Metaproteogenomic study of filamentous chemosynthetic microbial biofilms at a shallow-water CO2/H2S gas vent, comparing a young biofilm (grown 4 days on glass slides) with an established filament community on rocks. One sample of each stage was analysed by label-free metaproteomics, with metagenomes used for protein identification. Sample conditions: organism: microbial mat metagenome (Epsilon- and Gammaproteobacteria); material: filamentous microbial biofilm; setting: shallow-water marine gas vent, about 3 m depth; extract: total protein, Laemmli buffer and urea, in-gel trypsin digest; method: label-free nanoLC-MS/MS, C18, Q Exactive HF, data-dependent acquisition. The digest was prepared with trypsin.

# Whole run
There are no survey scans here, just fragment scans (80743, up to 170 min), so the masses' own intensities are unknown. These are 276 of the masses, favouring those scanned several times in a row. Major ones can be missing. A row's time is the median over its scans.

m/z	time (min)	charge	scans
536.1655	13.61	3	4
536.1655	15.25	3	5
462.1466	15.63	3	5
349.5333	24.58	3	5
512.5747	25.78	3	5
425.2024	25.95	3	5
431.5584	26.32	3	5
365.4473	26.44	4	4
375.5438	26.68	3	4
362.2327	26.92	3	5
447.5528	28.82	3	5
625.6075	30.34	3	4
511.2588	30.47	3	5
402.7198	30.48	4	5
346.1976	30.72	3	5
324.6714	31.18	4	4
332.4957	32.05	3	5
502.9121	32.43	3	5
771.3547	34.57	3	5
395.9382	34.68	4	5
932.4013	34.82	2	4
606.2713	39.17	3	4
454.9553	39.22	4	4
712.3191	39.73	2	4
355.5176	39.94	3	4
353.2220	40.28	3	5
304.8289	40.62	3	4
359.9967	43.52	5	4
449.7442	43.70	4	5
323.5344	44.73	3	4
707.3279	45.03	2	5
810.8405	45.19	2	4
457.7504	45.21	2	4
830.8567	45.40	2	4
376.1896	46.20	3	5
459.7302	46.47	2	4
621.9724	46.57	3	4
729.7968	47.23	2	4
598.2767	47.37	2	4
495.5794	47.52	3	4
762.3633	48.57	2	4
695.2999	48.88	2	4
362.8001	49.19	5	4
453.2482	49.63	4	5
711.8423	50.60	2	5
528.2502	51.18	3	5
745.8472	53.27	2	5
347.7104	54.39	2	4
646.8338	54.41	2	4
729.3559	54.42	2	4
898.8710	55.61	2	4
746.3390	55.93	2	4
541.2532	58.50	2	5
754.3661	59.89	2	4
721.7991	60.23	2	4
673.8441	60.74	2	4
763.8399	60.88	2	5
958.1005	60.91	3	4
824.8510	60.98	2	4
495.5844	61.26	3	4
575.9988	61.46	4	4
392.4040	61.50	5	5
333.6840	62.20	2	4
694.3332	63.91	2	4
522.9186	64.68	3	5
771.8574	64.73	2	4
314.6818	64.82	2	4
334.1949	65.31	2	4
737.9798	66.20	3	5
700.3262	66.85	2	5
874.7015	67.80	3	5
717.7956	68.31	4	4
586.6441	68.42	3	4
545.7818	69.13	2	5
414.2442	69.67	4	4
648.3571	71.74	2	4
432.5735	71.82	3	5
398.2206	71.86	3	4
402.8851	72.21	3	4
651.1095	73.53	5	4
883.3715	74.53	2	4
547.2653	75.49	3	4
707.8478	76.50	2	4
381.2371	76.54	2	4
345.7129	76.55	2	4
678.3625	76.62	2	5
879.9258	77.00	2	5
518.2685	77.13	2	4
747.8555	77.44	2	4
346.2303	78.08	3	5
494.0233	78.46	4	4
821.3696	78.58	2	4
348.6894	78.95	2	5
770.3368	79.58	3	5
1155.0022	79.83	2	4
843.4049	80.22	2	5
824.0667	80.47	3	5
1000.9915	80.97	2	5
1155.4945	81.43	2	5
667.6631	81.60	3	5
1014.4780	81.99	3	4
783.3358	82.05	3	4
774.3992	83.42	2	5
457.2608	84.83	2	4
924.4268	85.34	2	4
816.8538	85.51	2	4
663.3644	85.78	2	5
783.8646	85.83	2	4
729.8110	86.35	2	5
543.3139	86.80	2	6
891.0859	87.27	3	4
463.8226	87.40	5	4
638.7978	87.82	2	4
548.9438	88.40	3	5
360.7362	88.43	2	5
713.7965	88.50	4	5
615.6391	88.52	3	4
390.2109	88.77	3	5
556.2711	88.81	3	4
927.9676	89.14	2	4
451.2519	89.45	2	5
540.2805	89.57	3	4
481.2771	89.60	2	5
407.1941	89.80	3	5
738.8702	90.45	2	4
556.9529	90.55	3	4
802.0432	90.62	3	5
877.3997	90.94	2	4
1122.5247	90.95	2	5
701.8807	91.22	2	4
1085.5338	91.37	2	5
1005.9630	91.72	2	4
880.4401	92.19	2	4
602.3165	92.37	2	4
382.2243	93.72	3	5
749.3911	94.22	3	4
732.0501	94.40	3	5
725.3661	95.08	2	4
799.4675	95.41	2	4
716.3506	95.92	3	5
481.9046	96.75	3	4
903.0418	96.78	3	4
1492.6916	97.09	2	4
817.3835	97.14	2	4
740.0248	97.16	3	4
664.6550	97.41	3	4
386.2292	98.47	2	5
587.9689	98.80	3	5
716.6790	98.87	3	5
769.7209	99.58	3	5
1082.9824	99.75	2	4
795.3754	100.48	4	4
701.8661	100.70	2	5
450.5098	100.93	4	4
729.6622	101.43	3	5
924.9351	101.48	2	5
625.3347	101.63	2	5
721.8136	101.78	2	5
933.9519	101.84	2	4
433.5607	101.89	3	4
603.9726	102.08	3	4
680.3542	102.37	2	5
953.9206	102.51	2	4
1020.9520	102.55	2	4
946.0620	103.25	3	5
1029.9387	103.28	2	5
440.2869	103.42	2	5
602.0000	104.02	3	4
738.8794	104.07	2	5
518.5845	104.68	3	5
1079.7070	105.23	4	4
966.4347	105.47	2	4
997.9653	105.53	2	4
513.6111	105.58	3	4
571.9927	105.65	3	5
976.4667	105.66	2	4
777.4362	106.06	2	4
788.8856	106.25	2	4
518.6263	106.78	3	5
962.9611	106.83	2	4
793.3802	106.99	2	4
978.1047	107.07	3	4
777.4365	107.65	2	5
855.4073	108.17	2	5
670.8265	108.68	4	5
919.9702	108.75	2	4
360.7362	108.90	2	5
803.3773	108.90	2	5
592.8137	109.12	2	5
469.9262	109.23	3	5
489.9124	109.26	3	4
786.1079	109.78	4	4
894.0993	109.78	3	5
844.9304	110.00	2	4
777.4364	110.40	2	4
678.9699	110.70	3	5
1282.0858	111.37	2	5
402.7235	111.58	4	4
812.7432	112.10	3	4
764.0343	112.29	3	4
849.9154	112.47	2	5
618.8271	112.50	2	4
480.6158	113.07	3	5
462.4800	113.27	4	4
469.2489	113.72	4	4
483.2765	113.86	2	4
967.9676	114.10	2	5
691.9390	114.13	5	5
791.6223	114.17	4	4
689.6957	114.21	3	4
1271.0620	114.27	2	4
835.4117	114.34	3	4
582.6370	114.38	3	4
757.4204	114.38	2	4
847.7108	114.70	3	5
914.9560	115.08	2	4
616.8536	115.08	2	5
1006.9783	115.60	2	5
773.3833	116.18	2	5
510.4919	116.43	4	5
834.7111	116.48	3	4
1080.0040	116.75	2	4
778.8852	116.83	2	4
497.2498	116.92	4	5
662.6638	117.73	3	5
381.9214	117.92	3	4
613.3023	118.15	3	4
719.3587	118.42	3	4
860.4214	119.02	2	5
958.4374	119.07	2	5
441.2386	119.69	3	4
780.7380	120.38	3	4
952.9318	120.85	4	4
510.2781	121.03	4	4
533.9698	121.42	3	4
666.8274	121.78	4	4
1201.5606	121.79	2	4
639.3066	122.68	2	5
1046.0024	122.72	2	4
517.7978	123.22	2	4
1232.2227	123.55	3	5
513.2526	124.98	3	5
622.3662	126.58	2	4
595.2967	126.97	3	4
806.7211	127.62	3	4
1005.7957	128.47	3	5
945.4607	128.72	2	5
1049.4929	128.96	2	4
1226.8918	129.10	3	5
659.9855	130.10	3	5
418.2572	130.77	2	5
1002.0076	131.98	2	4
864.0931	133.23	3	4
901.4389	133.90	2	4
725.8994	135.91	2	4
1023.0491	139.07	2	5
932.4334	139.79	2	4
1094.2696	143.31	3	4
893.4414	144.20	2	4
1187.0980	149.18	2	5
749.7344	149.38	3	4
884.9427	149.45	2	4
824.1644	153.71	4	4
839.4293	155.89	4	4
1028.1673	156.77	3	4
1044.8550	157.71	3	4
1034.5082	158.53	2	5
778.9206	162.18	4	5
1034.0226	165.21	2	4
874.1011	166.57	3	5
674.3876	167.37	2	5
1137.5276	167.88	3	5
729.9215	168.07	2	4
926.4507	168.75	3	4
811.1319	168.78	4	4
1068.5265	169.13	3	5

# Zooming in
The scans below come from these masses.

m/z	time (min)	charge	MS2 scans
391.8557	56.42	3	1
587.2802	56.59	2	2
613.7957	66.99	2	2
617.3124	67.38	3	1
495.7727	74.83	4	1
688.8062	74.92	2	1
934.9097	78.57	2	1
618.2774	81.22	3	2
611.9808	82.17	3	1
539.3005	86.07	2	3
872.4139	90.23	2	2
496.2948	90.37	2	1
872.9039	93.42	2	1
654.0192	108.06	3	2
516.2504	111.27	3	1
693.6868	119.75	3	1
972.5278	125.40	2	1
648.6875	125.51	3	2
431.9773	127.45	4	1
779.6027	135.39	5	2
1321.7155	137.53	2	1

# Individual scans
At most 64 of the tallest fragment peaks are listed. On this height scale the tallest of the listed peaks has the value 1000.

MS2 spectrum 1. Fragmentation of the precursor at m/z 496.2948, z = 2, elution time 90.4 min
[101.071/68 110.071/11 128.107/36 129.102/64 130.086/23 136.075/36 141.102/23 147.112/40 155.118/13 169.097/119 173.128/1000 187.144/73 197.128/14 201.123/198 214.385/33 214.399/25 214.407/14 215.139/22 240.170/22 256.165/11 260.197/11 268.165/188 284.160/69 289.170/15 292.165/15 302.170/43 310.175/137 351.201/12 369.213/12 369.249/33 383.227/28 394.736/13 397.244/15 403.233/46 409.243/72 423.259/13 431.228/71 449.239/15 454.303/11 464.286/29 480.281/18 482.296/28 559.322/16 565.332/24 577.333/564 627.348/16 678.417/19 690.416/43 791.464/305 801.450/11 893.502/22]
Ranking:
* SITIPAVYK - 0.99
Identified fragments: 129.102 -> y1-H2O, 130.086 -> y1-NH3, 136.075 -> imm(Y), 141.102 -> internal PA-CO, 147.112 -> y1, 169.097 -> internal PA, 173.128 -> a2, 187.144 -> internal IT-CO, 197.128 -> internal IT-H2O, 201.123 -> b2, 215.139 -> internal IT, 268.165 -> internal PAV, 284.160 -> b3-H2O, 289.170 -> y5^2, 292.165 -> y2-H2O, 302.170 -> b3, 310.175 -> y2, 383.227 -> internal TIPA, 397.244 -> b4-H2O, 409.243 -> y3, 431.228 -> internal PAVY, 480.281 -> y4, 565.332 -> b6-H2O, 577.333 -> y5, 690.416 -> y6, 791.464 -> y7

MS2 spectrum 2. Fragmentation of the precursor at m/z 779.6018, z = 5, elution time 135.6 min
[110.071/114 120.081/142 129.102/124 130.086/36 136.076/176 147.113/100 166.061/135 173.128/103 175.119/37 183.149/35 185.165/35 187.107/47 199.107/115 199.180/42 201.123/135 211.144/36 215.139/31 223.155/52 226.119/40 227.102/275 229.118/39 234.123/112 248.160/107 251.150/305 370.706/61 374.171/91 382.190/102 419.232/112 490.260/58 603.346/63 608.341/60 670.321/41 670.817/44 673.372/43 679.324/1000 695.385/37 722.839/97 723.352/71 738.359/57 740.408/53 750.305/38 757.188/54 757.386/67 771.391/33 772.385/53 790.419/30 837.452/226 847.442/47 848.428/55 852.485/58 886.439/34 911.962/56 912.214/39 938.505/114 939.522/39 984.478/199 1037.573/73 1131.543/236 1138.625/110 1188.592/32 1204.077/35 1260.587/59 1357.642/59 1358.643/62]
Ranking:
* IHMAGIDVFNKEPATDHPLLDLDNVTVTPHLGANTK - 0.99
Identified fragments: 110.071 -> imm(H), 120.081 -> imm(F), 129.102 -> y1-H2O, 130.086 -> y1-NH3, 147.113 -> y1, 223.155 -> a2, 248.160 -> y2, 251.150 -> b2, 370.706 -> y7^2, 382.190 -> b3, 419.232 -> y8^2, 490.260 -> y5, 603.346 -> y6, 673.372 -> y19^3, 738.359 -> b7, 740.408 -> y7, 772.385 -> b21^3, 790.419 -> y15^2, 837.452 -> y8, 848.428 -> b23^3, 886.439 -> b24^3, 938.505 -> y9, 1037.573 -> y10, 1138.625 -> y11

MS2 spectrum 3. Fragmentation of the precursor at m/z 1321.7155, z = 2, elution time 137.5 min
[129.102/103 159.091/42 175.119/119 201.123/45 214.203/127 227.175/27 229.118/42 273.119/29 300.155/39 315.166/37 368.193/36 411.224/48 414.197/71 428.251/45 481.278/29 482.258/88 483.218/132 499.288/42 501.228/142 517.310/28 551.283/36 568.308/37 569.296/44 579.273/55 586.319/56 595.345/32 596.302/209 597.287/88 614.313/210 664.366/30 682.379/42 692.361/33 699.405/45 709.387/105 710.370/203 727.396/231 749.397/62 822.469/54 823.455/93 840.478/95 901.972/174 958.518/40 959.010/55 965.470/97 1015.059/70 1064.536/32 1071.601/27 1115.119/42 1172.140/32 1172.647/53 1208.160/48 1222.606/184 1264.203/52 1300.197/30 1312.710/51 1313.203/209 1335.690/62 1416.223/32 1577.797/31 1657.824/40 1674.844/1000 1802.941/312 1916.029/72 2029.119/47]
Ranking:
* DIANSILIKPNQIGTVSETMQTIR - 0.99
Identified fragments: 175.119 -> y1, 201.123 -> a2, 227.175 -> internal IL, 229.118 -> b2, 273.119 -> internal ANS, 300.155 -> b3, 315.166 -> internal NSI, 414.197 -> b4, 428.251 -> internal NSIL, 483.218 -> b5-H2O, 501.228 -> b5, 517.310 -> y4, 586.319 -> a6, 596.302 -> b6-H2O, 597.287 -> b6-NH3, 614.313 -> b6, 699.405 -> a7, 709.387 -> b7-H2O, 710.370 -> b7-NH3, 727.396 -> b7, 749.397 -> y6, 822.469 -> b8-H2O, 823.455 -> b8-NH3, 840.478 -> b8, 901.972 -> y16^2, 958.518 -> y17^2, 965.470 -> y8, 1015.059 -> y18^2, 1064.536 -> y9, 1071.601 -> y19^2, 1115.119 -> y20^2, 1172.140 -> y21^2, 1172.647 -> y21^2 isotope, 1222.606 -> y11, 1264.203 -> y23^2, 1312.710 -> p-H2O^2, 1313.203 -> p-NH3^2, 1335.690 -> y12, 1577.797 -> y14, 1657.824 -> y15-NH3, 1674.844 -> y15, 1802.941 -> y16, 1916.029 -> y17, 2029.119 -> y18

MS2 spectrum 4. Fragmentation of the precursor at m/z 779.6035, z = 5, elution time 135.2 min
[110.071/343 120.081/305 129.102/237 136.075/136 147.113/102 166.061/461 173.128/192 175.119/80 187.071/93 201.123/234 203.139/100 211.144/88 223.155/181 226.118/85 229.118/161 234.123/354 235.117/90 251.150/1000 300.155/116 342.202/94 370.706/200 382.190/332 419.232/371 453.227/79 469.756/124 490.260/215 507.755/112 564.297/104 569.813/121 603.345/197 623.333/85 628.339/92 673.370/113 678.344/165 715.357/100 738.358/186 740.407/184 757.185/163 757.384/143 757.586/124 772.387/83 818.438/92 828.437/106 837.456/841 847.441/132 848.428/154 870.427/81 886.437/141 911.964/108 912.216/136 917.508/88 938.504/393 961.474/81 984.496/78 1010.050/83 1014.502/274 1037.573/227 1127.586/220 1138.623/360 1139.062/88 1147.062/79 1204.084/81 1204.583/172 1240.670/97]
Same precursor as scan 2 and at about the same time. The peaks in common include scan 2's y7, y7^2, y8, y8^2, y9, y10, y11 and y19^3.
Ranking:
* IHMAGIDVFNKEPATDHPLLDLDNVTVTPHLGANTK - 0.99
Identified fragments: 110.071 -> imm(H), 120.081 -> imm(F), 129.102 -> y1-H2O, 147.113 -> y1, 173.128 -> internal VT-CO, 201.123 -> internal VT, 211.144 -> internal PL, 223.155 -> a2, 229.118 -> internal ID, 235.117 -> internal HP, 251.150 -> b2, 342.202 -> internal LLD, 370.706 -> y7^2, 382.190 -> b3, 419.232 -> y8^2, 453.227 -> b4, 469.756 -> y9^2, 490.260 -> y5, 569.813 -> y11^2, 603.345 -> y6, 623.333 -> b6, 673.370 -> y19^3, 678.344 -> b12^2, 738.358 -> b7, 740.407 -> y7, 772.387 -> b21^3, 837.456 -> y8, 848.428 -> b23^3, 870.427 -> b16^2, 886.437 -> b24^3, 938.504 -> y9, 984.496 -> b9, 1037.573 -> y10, 1138.623 -> y11

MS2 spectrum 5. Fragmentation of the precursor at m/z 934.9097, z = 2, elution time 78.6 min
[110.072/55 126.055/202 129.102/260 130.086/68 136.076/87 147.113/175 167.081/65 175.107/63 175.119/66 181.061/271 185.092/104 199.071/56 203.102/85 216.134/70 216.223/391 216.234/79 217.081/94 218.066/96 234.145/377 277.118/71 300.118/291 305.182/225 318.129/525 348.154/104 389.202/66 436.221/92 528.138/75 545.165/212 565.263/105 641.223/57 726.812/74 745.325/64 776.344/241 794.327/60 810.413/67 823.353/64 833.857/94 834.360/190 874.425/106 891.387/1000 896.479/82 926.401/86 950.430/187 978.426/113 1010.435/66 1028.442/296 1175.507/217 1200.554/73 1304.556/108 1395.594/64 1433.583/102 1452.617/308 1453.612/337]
Ranking:
* AQDVGGYFHPNDEM[Oxidation]AAK isolated at M+3 - 0.60
* AQ[Deamidated]DVGGYFHPNDEM[Oxidation]AAK isolated at M+2 - 0.30
The 1 Da shift has two readings: isotope or deamidation.
Identified fragments (best match): 110.072 -> imm(H), 129.102 -> y1-H2O, 130.086 -> y1-NH3, 136.076 -> imm(Y), 147.113 -> y1, 436.221 -> y4, 565.263 -> y5, 726.812 -> y13^2, 776.344 -> y14^2, 794.327 -> y7, 833.857 -> y15^2, 834.360 -> y15^2 isotope, 891.387 -> y8, 1010.435 -> y9-H2O, 1028.442 -> y9, 1175.507 -> y10, 1395.594 -> y12, 1452.617 -> y13, 1453.612 -> y13 isotope

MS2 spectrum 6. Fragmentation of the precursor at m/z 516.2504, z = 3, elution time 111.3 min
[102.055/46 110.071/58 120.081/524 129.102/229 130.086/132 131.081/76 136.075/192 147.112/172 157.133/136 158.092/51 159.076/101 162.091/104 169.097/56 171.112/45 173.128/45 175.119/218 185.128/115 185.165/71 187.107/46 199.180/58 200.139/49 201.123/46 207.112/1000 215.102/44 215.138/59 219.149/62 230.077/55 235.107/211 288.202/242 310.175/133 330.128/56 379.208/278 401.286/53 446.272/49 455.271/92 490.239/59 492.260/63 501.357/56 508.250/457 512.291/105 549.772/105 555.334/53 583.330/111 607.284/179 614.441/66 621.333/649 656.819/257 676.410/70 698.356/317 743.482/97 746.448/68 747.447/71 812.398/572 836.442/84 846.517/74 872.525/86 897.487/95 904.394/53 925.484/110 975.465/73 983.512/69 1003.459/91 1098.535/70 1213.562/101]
Ranking:
* SFVDDFC[Carbamidomethyl]RPIYK - 0.99
Identified fragments: 120.081 -> imm(F), 129.102 -> y1-H2O, 130.086 -> y1-NH3, 136.075 -> imm(Y), 147.112 -> y1, 207.112 -> a2, 235.107 -> b2, 310.175 -> y2, 330.128 -> internal VDD, 492.260 -> y7^2, 549.772 -> y8^2, 607.284 -> y9^2, 656.819 -> y10^2, 676.410 -> y5, 836.442 -> y6, 983.512 -> y7, 1098.535 -> y8, 1213.562 -> y9

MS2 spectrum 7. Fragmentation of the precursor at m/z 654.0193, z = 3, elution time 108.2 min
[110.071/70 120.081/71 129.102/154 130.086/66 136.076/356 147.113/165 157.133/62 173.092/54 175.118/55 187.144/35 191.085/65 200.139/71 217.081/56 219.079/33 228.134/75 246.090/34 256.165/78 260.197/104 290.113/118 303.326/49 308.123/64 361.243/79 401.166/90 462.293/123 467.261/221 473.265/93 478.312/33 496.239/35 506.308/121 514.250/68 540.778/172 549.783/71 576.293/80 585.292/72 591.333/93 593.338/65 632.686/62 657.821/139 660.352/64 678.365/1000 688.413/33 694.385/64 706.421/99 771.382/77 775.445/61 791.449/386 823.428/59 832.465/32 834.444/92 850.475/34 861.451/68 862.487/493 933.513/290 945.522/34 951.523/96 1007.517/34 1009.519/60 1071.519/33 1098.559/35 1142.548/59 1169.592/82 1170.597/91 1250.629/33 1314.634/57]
Ranking:
* VGVLHSLSGTM[Oxidation]AISETTLK - 0.99
Identified fragments: 110.071 -> imm(H), 129.102 -> a2, 130.086 -> y1-NH3, 147.113 -> y1, 191.085 -> internal M[Oxidation]A-CO, 217.081 -> internal SE, 219.079 -> internal M[Oxidation]A, 256.165 -> b3, 260.197 -> y2, 361.243 -> y3, 462.293 -> y4, 467.261 -> b10-H2O^2, 478.312 -> a5, 506.308 -> b5, 540.778 -> b11-H2O^2, 549.783 -> b11^2, 576.293 -> b12-H2O^2, 591.333 -> y5, 593.338 -> b6, 632.686 -> p-CH4SO^3, 660.352 -> y6-H2O, 678.365 -> y6, 688.413 -> b7-H2O, 706.421 -> b7, 775.445 -> b8-H2O, 791.449 -> y7, 832.465 -> b9-H2O, 850.475 -> b9, 862.487 -> y8, 933.513 -> b10-H2O, 945.522 -> y9-CH4SO, 951.523 -> b10, 1009.519 -> y9, 1098.559 -> b11, 1169.592 -> b12, 1170.597 -> b12 isotope

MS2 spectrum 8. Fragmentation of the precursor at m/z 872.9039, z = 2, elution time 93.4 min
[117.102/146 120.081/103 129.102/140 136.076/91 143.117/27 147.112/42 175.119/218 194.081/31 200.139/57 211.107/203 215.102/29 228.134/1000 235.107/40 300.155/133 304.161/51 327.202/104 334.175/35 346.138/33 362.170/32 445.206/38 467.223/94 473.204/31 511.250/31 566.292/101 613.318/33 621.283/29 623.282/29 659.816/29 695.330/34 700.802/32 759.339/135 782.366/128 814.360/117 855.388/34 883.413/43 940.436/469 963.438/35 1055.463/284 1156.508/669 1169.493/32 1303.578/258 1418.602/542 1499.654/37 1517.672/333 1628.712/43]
Ranking:
* VQVN[Deamidated]FTDGTSEVYER - 0.99
Identified fragments: 120.081 -> imm(F), 136.076 -> imm(Y), 175.119 -> y1, 200.139 -> a2, 211.107 -> b2-NH3, 215.102 -> internal VN[Deamidated], 228.134 -> b2, 304.161 -> y2, 327.202 -> b3, 362.170 -> internal VN[Deamidated]F, 467.223 -> y3, 566.292 -> y4, 695.330 -> y5, 700.802 -> y12-H2O^2, 759.339 -> y13^2, 782.366 -> y6, 814.360 -> y14-H2O^2, 883.413 -> y7, 940.436 -> y8, 963.438 -> b9, 1055.463 -> y9, 1156.508 -> y10, 1303.578 -> y11, 1418.602 -> y12, 1499.654 -> y13-H2O, 1517.672 -> y13, 1628.712 -> y14-NH3

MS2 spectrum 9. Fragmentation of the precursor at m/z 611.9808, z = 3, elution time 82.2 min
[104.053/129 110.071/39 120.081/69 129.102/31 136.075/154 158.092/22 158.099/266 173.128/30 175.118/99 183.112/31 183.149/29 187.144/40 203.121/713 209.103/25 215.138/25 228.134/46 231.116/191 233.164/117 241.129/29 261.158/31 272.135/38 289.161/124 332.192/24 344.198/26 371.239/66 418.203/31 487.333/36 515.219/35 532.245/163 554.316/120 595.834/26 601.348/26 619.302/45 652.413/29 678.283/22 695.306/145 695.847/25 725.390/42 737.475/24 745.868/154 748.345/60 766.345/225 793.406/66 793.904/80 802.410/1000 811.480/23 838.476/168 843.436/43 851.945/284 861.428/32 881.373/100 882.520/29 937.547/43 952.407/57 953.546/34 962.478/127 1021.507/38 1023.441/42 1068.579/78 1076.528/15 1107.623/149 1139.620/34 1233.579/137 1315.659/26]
Ranking:
* MVLTRPIAADAYNENR - 0.99
Identified fragments: 104.053 -> imm(M), 136.075 -> imm(Y), 158.092 -> y1-NH3, 175.118 -> y1, 187.144 -> internal LT-CO, 203.121 -> a2, 215.138 -> internal LT, 231.116 -> b2, 272.135 -> y2-NH3, 289.161 -> y2, 344.198 -> b3, 371.239 -> internal LTR, 418.203 -> y3, 515.219 -> y4-NH3, 532.245 -> y4, 601.348 -> b5, 678.283 -> y5-NH3, 695.306 -> y5, 745.868 -> y13^2, 766.345 -> y6, 793.406 -> y14-H2O^2, 793.904 -> y14-NH3^2, 802.410 -> y14^2, 811.480 -> b7, 843.436 -> y15-NH3^2, 851.945 -> y15^2, 881.373 -> y7, 882.520 -> b8, 952.407 -> y8, 1023.441 -> y9, 1068.579 -> b10, 1139.620 -> b11, 1233.579 -> y11

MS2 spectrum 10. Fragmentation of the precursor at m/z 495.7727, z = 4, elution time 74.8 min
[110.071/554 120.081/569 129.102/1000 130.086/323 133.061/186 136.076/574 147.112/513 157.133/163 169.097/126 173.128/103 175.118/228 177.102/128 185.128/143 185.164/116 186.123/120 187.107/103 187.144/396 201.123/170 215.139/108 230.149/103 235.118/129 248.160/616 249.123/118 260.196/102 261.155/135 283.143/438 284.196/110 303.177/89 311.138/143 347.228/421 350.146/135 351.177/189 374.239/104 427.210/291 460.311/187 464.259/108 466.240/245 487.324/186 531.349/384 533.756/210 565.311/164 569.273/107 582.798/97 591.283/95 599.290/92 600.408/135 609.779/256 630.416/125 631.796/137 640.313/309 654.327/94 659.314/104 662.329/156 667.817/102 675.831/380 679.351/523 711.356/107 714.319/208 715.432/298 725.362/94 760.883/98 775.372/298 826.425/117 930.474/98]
Ranking:
* VNHLESLHPHDAVAIVTK - 0.99
Identified fragments: 110.071 -> imm(H), 129.102 -> y1-H2O, 130.086 -> y1-NH3, 147.112 -> y1, 186.123 -> a2, 230.149 -> y2-H2O, 248.160 -> y2, 284.196 -> internal VAI, 347.228 -> y3, 350.146 -> internal PHD, 351.177 -> b3, 427.210 -> b11^3, 460.311 -> y4, 464.259 -> b4, 531.349 -> y5, 582.798 -> b10^2, 630.416 -> y6, 631.796 -> b11-NH3^2, 640.313 -> b11^2, 662.329 -> b6-H2O, 675.831 -> b12^2, 725.362 -> b13^2, 760.883 -> b14^2, 930.474 -> b8

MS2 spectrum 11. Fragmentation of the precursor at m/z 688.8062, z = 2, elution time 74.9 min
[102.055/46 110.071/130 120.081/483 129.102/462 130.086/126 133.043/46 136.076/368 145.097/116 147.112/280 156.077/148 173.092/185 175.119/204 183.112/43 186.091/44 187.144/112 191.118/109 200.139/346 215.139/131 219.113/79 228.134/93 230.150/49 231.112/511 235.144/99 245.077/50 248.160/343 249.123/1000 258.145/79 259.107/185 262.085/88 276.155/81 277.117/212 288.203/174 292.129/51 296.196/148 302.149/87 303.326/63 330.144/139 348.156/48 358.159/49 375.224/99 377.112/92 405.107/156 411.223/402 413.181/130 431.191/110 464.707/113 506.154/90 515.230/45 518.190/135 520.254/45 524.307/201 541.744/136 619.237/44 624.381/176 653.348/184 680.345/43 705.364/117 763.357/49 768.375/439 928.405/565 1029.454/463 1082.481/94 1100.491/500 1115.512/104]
Ranking:
* EFATC[Carbamidomethyl]DELYTK - 0.99
Identified fragments: 102.055 -> a1, 120.081 -> imm(F), 129.102 -> y1-H2O, 130.086 -> y1-NH3, 133.043 -> imm(C(cam)), 136.076 -> imm(Y), 145.097 -> internal AT-CO, 147.112 -> y1, 173.092 -> internal AT, 191.118 -> internal FA-CO, 219.113 -> internal FA, 230.150 -> y2-H2O, 245.077 -> internal DE, 248.160 -> y2, 249.123 -> a2, 259.107 -> b2-H2O, 262.085 -> internal TC[Carbamidomethyl], 277.117 -> b2, 330.144 -> b3-H2O, 348.156 -> b3, 358.159 -> internal DEL, 377.112 -> internal TC[Carbamidomethyl]D, 405.107 -> internal C[Carbamidomethyl]DE, 411.223 -> y3, 431.191 -> b4-H2O, 464.707 -> y7^2, 506.154 -> internal TC[Carbamidomethyl]DE, 515.230 -> y8^2, 518.190 -> internal C[Carbamidomethyl]DEL, 524.307 -> y4, 541.744 -> y9-H2O^2, 653.348 -> y5, 768.375 -> y6, 928.405 -> y7, 1029.454 -> y8, 1082.481 -> y9-H2O, 1100.491 -> y9

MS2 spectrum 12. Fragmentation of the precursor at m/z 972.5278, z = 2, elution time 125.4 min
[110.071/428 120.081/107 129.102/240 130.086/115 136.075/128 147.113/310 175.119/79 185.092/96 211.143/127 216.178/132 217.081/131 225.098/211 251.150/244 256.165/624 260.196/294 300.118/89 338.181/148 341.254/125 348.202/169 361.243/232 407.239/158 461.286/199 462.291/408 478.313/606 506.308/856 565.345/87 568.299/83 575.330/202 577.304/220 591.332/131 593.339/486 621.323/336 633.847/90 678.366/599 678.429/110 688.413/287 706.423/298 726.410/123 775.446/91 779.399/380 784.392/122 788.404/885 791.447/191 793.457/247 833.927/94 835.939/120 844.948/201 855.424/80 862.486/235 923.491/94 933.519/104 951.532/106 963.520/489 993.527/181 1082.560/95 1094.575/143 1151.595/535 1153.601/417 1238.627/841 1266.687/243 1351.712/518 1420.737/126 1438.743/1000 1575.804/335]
Compared with scan 7, this peptide measures about 16.00 Da lighter. The peaks in common include scan 7's y1, y2, y3, y4, y5, y6, y7 and y8. Shifted by that mass: that scan's b11 to 1082.560, b12 to 1153.601, y9 to 993.527.
Ranking:
* VGVLHSLSGTMAISETTLK - 0.99
Identified fragments: 110.071 -> imm(H), 129.102 -> a2, 130.086 -> y1-NH3, 147.113 -> y1, 217.081 -> internal SE, 225.098 -> internal HS, 251.150 -> internal LH, 256.165 -> b3, 260.196 -> y2, 338.181 -> internal LHS, 361.243 -> y3, 407.239 -> internal GVLH, 462.291 -> y4, 478.313 -> a5, 506.308 -> b5, 565.345 -> a6, 568.299 -> b12-H2O^2, 575.330 -> b6-H2O, 577.304 -> b12^2, 591.332 -> y5, 593.339 -> b6, 633.847 -> b13^2, 678.366 -> y6, 678.429 -> a7, 688.413 -> b7-H2O, 706.423 -> b7, 775.446 -> b8-H2O, 779.399 -> y15-H2O^2, 788.404 -> y15^2, 791.447 -> y7, 793.457 -> b8, 833.927 -> b17-H2O^2, 835.939 -> y16-H2O^2, 844.948 -> y16^2, 862.486 -> y8, 933.519 -> b10-H2O, 951.532 -> b10, 963.520 -> p-H2O^2, 993.527 -> y9, 1082.560 -> b11, 1094.575 -> y10, 1151.595 -> y11, 1153.601 -> b12, 1238.627 -> y12, 1266.687 -> b13, 1351.712 -> y13, 1420.737 -> y14-H2O, 1438.743 -> y14, 1575.804 -> y15

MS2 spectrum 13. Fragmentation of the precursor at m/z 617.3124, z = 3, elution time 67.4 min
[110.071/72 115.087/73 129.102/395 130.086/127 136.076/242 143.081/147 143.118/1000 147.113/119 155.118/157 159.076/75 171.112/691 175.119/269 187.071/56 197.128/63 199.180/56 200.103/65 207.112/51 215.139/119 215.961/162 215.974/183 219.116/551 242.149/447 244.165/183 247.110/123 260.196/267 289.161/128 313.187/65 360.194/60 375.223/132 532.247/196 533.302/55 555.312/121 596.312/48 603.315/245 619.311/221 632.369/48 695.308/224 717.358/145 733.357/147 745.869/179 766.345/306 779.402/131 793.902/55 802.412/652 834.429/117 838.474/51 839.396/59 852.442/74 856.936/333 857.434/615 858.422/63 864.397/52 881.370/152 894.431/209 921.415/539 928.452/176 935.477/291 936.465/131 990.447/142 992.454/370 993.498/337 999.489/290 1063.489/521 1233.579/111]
Compared with scan 9, the neutral mass is about 15.99 Da heavier. Recurring here: scan 9's y2, y4, y5, y6, y7, y11, y13^2 and y14^2. Moved by the same mass: scan 9's b2 to 247.110, b3 to 360.194.
Ranking:
* M[Oxidation]VLTRPIAADAYNENR - 0.99
Identified fragments: 136.076 -> imm(Y), 175.119 -> y1, 219.116 -> a2, 247.110 -> b2, 289.161 -> y2, 360.194 -> b3, 532.247 -> y4, 695.308 -> y5, 745.869 -> y13^2, 766.345 -> y6, 793.902 -> y14-NH3^2, 802.412 -> y14^2, 881.370 -> y7, 1233.579 -> y11

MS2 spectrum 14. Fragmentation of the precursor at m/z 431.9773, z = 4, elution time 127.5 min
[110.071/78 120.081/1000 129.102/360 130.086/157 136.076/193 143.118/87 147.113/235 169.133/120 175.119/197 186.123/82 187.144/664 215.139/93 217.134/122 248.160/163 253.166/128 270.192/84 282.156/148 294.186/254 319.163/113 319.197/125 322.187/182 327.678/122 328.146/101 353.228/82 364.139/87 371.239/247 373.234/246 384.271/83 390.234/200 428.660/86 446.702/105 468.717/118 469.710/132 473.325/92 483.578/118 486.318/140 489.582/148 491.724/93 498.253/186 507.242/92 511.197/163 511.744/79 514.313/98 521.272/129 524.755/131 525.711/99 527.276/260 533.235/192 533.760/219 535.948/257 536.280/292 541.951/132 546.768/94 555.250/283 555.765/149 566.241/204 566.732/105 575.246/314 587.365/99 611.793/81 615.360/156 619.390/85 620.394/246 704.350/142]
Ranking:
* TIRPFPTAELLEATK + a calcium ion in place of two protons (+37.947 Da) (site open) - 0.90
Identified fragments: 120.081 -> imm(F), 129.102 -> y1-H2O, 130.086 -> y1-NH3, 147.113 -> y1, 186.123 -> b3^2, 187.144 -> a2, 215.139 -> b2, 248.160 -> y2, 319.197 -> y3, 353.228 -> b3-H2O, 371.239 -> b3, 507.242 -> y9^2, 514.313 -> internal IRPF, 541.951 -> y14^3, 546.768 -> y10-H2O^2, 555.765 -> y10^2, 587.365 -> a5, 615.360 -> b5

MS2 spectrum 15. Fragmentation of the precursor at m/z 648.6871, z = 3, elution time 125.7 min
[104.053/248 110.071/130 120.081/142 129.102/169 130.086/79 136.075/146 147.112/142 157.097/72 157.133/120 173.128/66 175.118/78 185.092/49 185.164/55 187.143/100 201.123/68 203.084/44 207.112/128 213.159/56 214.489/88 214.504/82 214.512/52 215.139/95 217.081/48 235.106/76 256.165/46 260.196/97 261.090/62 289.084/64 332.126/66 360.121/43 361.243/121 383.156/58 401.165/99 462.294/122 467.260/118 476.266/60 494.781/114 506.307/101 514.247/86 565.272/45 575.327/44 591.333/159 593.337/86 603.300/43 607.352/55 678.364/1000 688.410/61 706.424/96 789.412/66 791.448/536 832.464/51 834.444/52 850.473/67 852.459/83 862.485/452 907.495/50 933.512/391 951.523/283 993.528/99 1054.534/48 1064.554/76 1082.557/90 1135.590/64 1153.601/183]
Same neutral mass as scan 12, at another charge and at about the same time. Shared peaks include that scan's y2, y3, y4, y5, y6, y7, y8 and y9.
Ranking:
* VGVLHSLSGTMAISETTLK - 0.99
Identified fragments: 104.053 -> imm(M), 110.071 -> imm(H), 129.102 -> a2, 130.086 -> y1-NH3, 147.112 -> y1, 157.097 -> b2, 173.128 -> internal SL-CO, 185.164 -> internal VL-CO, 187.143 -> internal TL-CO, 201.123 -> internal SL, 203.084 -> internal MA, 213.159 -> internal VL, 215.139 -> internal TL, 217.081 -> internal SE, 256.165 -> b3, 260.196 -> y2, 361.243 -> y3, 462.294 -> y4, 467.260 -> b10-H2O^2, 476.266 -> b10^2, 506.307 -> b5, 575.327 -> b6-H2O, 591.333 -> y5, 593.337 -> b6, 678.364 -> y6, 688.410 -> b7-H2O, 706.424 -> b7, 791.448 -> y7, 832.464 -> b9-H2O, 850.473 -> b9, 862.485 -> y8, 933.512 -> b10-H2O, 951.523 -> b10, 993.528 -> y9, 1064.554 -> b11-H2O, 1082.557 -> b11, 1135.590 -> b12-H2O, 1153.601 -> b12

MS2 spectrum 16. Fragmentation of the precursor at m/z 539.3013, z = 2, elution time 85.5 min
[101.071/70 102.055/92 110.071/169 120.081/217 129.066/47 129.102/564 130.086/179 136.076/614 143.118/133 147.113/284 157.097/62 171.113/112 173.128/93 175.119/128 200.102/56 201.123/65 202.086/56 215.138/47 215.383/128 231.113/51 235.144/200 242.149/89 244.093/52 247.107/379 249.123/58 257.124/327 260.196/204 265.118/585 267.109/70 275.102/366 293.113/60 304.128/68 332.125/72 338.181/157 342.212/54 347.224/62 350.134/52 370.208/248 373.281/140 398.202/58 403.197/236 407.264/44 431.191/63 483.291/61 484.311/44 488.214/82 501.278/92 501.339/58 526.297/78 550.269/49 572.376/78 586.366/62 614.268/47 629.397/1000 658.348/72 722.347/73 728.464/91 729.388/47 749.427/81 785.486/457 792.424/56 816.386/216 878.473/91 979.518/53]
Ranking:
* EYGVGAQILK - 0.50
* EYGVGAQIIK - 0.50
These differ only by I and L, which have the same mass.
Identified fragments (best match): 101.071 -> imm(Q), 102.055 -> a1, 129.066 -> internal GA, 129.102 -> y1-H2O, 130.086 -> y1-NH3, 136.076 -> imm(Y), 147.113 -> y1, 157.097 -> internal GV, 200.102 -> internal AQ, 242.149 -> internal QI, 257.124 -> internal GAQ, 260.196 -> y2, 265.118 -> a2, 275.102 -> b2-H2O, 293.113 -> b2, 332.125 -> b3-H2O, 350.134 -> b3, 370.208 -> internal GAQI, 373.281 -> y3, 431.191 -> b4-H2O, 484.311 -> y4-NH3, 488.214 -> b5-H2O, 501.339 -> y4, 572.376 -> y5, 629.397 -> y6, 728.464 -> y7, 785.486 -> y8

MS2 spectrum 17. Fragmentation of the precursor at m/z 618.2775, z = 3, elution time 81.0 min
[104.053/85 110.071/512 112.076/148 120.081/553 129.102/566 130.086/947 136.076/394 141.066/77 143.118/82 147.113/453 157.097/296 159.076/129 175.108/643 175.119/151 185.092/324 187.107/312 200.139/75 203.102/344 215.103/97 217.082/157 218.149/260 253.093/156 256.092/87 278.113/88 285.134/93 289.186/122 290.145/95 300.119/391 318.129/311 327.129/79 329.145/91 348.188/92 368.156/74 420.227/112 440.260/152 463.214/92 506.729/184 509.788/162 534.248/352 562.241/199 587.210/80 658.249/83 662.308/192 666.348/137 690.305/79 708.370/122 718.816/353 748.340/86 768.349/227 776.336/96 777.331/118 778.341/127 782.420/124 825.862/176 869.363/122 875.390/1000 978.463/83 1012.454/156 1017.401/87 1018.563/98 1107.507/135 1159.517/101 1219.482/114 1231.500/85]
Ranking:
* AQDVGGYFHPNDEMAAK isolated at M+3 - 0.70
* AQ[Deamidated]DVGGYFHPNDEMAAK isolated at M+2 - 0.20
The 1 Da shift has two readings: isotope or deamidation.
Identified fragments (best match): 104.053 -> imm(M), 110.071 -> imm(H), 120.081 -> imm(F), 129.102 -> y1-H2O, 130.086 -> y1-NH3, 136.076 -> imm(Y), 147.113 -> y1, 157.097 -> internal VG, 187.107 -> internal DV-CO, 200.139 -> y2-H2O, 215.103 -> internal DV, 218.149 -> y2, 278.113 -> internal GGY, 285.134 -> internal FH, 289.186 -> y3, 327.129 -> internal PND, 329.145 -> internal DVGG, 420.227 -> y4, 506.729 -> y9^2, 587.210 -> internal PNDEM, 658.249 -> internal PNDEMA, 690.305 -> y12^2, 718.816 -> y13^2, 768.349 -> y14^2, 778.341 -> y7, 825.862 -> y15^2, 875.390 -> y8, 1012.454 -> y9, 1159.517 -> y10

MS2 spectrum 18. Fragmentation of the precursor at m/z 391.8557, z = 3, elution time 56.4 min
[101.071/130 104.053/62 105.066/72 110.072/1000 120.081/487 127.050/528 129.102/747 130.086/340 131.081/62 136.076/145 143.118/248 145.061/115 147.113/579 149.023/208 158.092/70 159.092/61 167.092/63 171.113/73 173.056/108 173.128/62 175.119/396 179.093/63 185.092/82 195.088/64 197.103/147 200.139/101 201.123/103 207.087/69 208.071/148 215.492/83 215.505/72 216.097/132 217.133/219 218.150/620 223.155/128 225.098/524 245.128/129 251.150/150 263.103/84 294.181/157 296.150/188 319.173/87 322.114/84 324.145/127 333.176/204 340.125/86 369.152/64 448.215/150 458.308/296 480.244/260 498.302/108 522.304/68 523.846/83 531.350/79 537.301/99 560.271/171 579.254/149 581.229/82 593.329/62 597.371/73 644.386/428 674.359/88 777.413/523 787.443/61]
Ranking:
* GDSHPSIFDAK - 0.99
Identified fragments: 110.072 -> imm(H), 120.081 -> imm(F), 129.102 -> y1-H2O, 130.086 -> y1-NH3, 145.061 -> a2, 147.113 -> y1, 167.092 -> y3^2, 173.056 -> b2, 200.139 -> y2-H2O, 201.123 -> y2-NH3, 218.150 -> y2, 322.114 -> internal DSH-H2O, 333.176 -> y3, 340.125 -> internal DSH, 480.244 -> y4, 560.271 -> internal PSIFD, 581.229 -> b6, 593.329 -> y5, 777.413 -> y7

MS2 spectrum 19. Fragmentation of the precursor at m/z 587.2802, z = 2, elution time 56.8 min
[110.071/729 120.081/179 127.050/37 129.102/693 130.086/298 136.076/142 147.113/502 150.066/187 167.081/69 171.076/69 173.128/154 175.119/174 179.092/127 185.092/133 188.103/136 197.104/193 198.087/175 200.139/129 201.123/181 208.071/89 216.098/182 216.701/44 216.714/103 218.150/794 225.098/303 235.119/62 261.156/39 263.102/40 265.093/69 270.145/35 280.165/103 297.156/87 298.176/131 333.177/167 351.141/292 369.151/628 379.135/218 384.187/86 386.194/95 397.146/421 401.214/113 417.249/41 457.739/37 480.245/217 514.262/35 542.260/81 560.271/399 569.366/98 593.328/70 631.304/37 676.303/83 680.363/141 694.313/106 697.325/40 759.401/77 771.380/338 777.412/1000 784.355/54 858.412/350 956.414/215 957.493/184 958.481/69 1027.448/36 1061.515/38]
The same neutral mass as scan 18, in a different charge state and at about the same time. Shared peaks include scan 18's y1, y2, y3, y4, y5 and y7.
Ranking:
* GDSHPSIFDAK - 0.99
Identified fragments: 110.071 -> imm(H), 120.081 -> imm(F), 129.102 -> y1-H2O, 130.086 -> y1-NH3, 147.113 -> y1, 167.081 -> internal PS-H2O, 185.092 -> internal PS, 197.104 -> internal SH-CO, 200.139 -> y2-H2O, 201.123 -> y2-NH3, 218.150 -> y2, 225.098 -> internal SH, 235.119 -> internal HP, 263.102 -> internal FD, 280.165 -> internal PSI-H2O, 298.176 -> internal PSI, 333.177 -> y3, 369.151 -> a4, 379.135 -> b4-H2O, 397.146 -> b4, 457.739 -> y8^2, 480.245 -> y4, 560.271 -> internal PSIFD, 593.328 -> y5, 631.304 -> internal PSIFDA, 676.303 -> b7-H2O, 680.363 -> y6, 694.313 -> b7, 759.401 -> y7-H2O, 777.412 -> y7, 956.414 -> b9, 1027.448 -> b10

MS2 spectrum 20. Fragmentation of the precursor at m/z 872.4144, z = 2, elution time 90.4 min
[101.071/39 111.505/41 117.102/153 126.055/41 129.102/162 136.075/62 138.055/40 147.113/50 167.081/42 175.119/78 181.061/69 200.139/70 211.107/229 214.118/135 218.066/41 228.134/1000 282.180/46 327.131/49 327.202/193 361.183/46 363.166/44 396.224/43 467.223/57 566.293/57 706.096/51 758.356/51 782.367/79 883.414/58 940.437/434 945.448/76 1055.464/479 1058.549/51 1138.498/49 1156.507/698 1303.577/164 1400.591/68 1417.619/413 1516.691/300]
Against scan 8, this peptide measures about 0.98 Da lighter. The peaks in common include that scan's y3, y4, y6, y7, y8, y9, y10 and y11. Moved by the same mass: that scan's y12 to 1417.619, y13 to 1516.691.
Ranking:
* VQVNFTDGTSEVYER - 0.99
Identified fragments: 101.071 -> imm(Q), 136.075 -> imm(Y), 175.119 -> y1, 200.139 -> a2, 211.107 -> b2-NH3, 214.118 -> internal VN, 228.134 -> b2, 327.202 -> b3, 361.183 -> internal VNF, 363.166 -> internal NFT, 467.223 -> y3, 566.293 -> y4, 782.367 -> y6, 883.414 -> y7, 940.437 -> y8, 1055.464 -> y9, 1138.498 -> y10-H2O, 1156.507 -> y10, 1303.577 -> y11, 1400.591 -> y12-NH3, 1417.619 -> y12, 1516.691 -> y13

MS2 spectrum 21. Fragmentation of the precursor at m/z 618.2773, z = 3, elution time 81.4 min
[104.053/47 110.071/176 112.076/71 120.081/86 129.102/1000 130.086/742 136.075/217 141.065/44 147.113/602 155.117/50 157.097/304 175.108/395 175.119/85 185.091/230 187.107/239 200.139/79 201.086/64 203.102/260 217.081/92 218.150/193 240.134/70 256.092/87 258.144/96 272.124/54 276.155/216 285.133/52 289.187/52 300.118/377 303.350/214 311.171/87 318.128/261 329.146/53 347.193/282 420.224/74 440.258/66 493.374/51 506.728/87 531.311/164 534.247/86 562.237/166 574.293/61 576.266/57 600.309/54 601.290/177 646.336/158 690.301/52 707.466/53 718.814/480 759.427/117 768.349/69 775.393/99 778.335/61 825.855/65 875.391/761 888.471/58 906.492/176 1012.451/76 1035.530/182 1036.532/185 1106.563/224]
Ranking:
* AQ[Deamidated]DVGGYFHPNDEMAAK isolated at M+2 - 0.80
* AQDVGGYFHPNDEMAAK isolated at M+3 - 0.10
The 1 Da shift has two readings: isotope or deamidation.
Identified fragments (best match): 104.053 -> imm(M), 110.071 -> imm(H), 120.081 -> imm(F), 129.102 -> y1-H2O, 130.086 -> y1-NH3, 136.075 -> imm(Y), 147.113 -> y1, 200.139 -> y2-H2O, 201.086 -> b2, 218.150 -> y2, 272.124 -> internal DVG, 289.187 -> y3, 329.146 -> internal DVGG, 420.224 -> y4, 506.728 -> y9^2, 690.301 -> y12^2, 718.814 -> y13^2, 768.349 -> y14^2, 778.335 -> y7, 825.855 -> y15^2, 875.391 -> y8, 1012.451 -> y9

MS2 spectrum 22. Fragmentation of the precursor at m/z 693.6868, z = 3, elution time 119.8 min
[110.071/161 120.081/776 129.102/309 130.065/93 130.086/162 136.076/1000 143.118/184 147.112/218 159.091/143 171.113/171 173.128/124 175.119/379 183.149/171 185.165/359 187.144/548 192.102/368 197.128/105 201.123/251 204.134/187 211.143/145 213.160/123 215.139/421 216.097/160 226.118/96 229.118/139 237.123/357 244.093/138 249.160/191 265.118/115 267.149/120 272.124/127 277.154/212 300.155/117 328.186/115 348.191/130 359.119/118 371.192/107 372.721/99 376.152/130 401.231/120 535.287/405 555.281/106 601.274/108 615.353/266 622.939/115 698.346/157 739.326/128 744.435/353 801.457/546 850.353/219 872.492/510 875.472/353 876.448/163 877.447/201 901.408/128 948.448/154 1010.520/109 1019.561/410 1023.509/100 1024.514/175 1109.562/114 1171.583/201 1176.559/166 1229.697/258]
Ranking:
* YTNEDLNPLFAGPGSSLKR - 0.90
Identified fragments: 120.081 -> imm(F), 136.076 -> imm(Y), 175.119 -> y1, 226.118 -> internal AGP, 237.123 -> a2, 265.118 -> b2, 359.119 -> internal NED, 372.721 -> y7^2, 401.231 -> y8^2, 615.353 -> y12^2, 744.435 -> y7, 801.457 -> y8, 850.353 -> b7, 872.492 -> y9, 1019.561 -> y10, 1229.697 -> y12

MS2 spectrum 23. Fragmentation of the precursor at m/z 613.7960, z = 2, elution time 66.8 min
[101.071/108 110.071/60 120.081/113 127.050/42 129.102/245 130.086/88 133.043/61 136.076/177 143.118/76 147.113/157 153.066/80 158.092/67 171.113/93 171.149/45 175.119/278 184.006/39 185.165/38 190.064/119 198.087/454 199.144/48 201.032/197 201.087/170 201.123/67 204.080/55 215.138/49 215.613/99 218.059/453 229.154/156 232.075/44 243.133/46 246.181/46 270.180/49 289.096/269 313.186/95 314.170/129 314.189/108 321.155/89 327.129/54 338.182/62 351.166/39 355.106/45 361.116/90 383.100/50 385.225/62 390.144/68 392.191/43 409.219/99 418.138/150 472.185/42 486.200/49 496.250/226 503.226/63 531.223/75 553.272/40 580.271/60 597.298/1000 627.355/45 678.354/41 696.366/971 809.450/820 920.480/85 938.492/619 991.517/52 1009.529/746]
Ranking:
* GC[Carbamidomethyl]AELVTSAYR - 0.99
Identified fragments: 133.043 -> imm(C(cam)), 136.076 -> imm(Y), 158.092 -> y1-NH3, 175.119 -> y1, 190.064 -> a2, 201.087 -> internal AE, 201.123 -> internal VT, 204.080 -> internal C[Carbamidomethyl]A-CO, 215.138 -> internal EL-CO, 218.059 -> b2, 232.075 -> internal C[Carbamidomethyl]A, 243.133 -> internal EL, 289.096 -> b3, 314.170 -> internal AEL, 321.155 -> y2-NH3, 338.182 -> y2, 361.116 -> internal C[Carbamidomethyl]AE, 390.144 -> a4, 392.191 -> y3-NH3, 409.219 -> y3, 418.138 -> b4, 496.250 -> y4, 503.226 -> a5, 531.223 -> b5, 580.271 -> y5-NH3, 597.298 -> y5, 678.354 -> y6-H2O, 696.366 -> y6, 809.450 -> y7, 920.480 -> y8-H2O, 938.492 -> y8, 991.517 -> y9-H2O, 1009.529 -> y9

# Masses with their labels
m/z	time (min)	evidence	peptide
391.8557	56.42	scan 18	GDSHPSIFDAK
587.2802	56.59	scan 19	GDSHPSIFDAK
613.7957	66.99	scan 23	GC[Carbamidomethyl]AELVTSAYR
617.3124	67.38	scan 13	M[Oxidation]VLTRPIAADAYNENR
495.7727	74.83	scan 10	VNHLESLHPHDAVAIVTK
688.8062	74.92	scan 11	EFATC[Carbamidomethyl]DELYTK
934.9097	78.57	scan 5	AQDVGGYFHPNDEM[Oxidation]AAK isolated at M+3 (uncertain)
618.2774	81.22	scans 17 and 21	AQ[Deamidated]DVGGYFHPNDEMAAK isolated at M+2 (uncertain)
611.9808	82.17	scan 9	MVLTRPIAADAYNENR
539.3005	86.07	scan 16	EYGVGAQILK (I or L uncertain)
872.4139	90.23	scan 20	VQVNFTDGTSEVYER
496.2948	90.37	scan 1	SITIPAVYK
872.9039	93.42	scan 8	VQVN[Deamidated]FTDGTSEVYER
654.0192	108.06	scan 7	VGVLHSLSGTM[Oxidation]AISETTLK
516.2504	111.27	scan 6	SFVDDFC[Carbamidomethyl]RPIYK
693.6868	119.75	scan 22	YTNEDLNPLFAGPGSSLKR
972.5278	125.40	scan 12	VGVLHSLSGTMAISETTLK
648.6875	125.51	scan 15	VGVLHSLSGTMAISETTLK
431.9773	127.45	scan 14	TIRPFPTAELLEATK plus a calcium ion in place of two protons (+37.947 Da), site not determined
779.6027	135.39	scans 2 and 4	IHMAGIDVFNKEPATDHPLLDLDNVTVTPHLGANTK
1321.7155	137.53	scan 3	DIANSILIKPNQIGTVSETMQTIR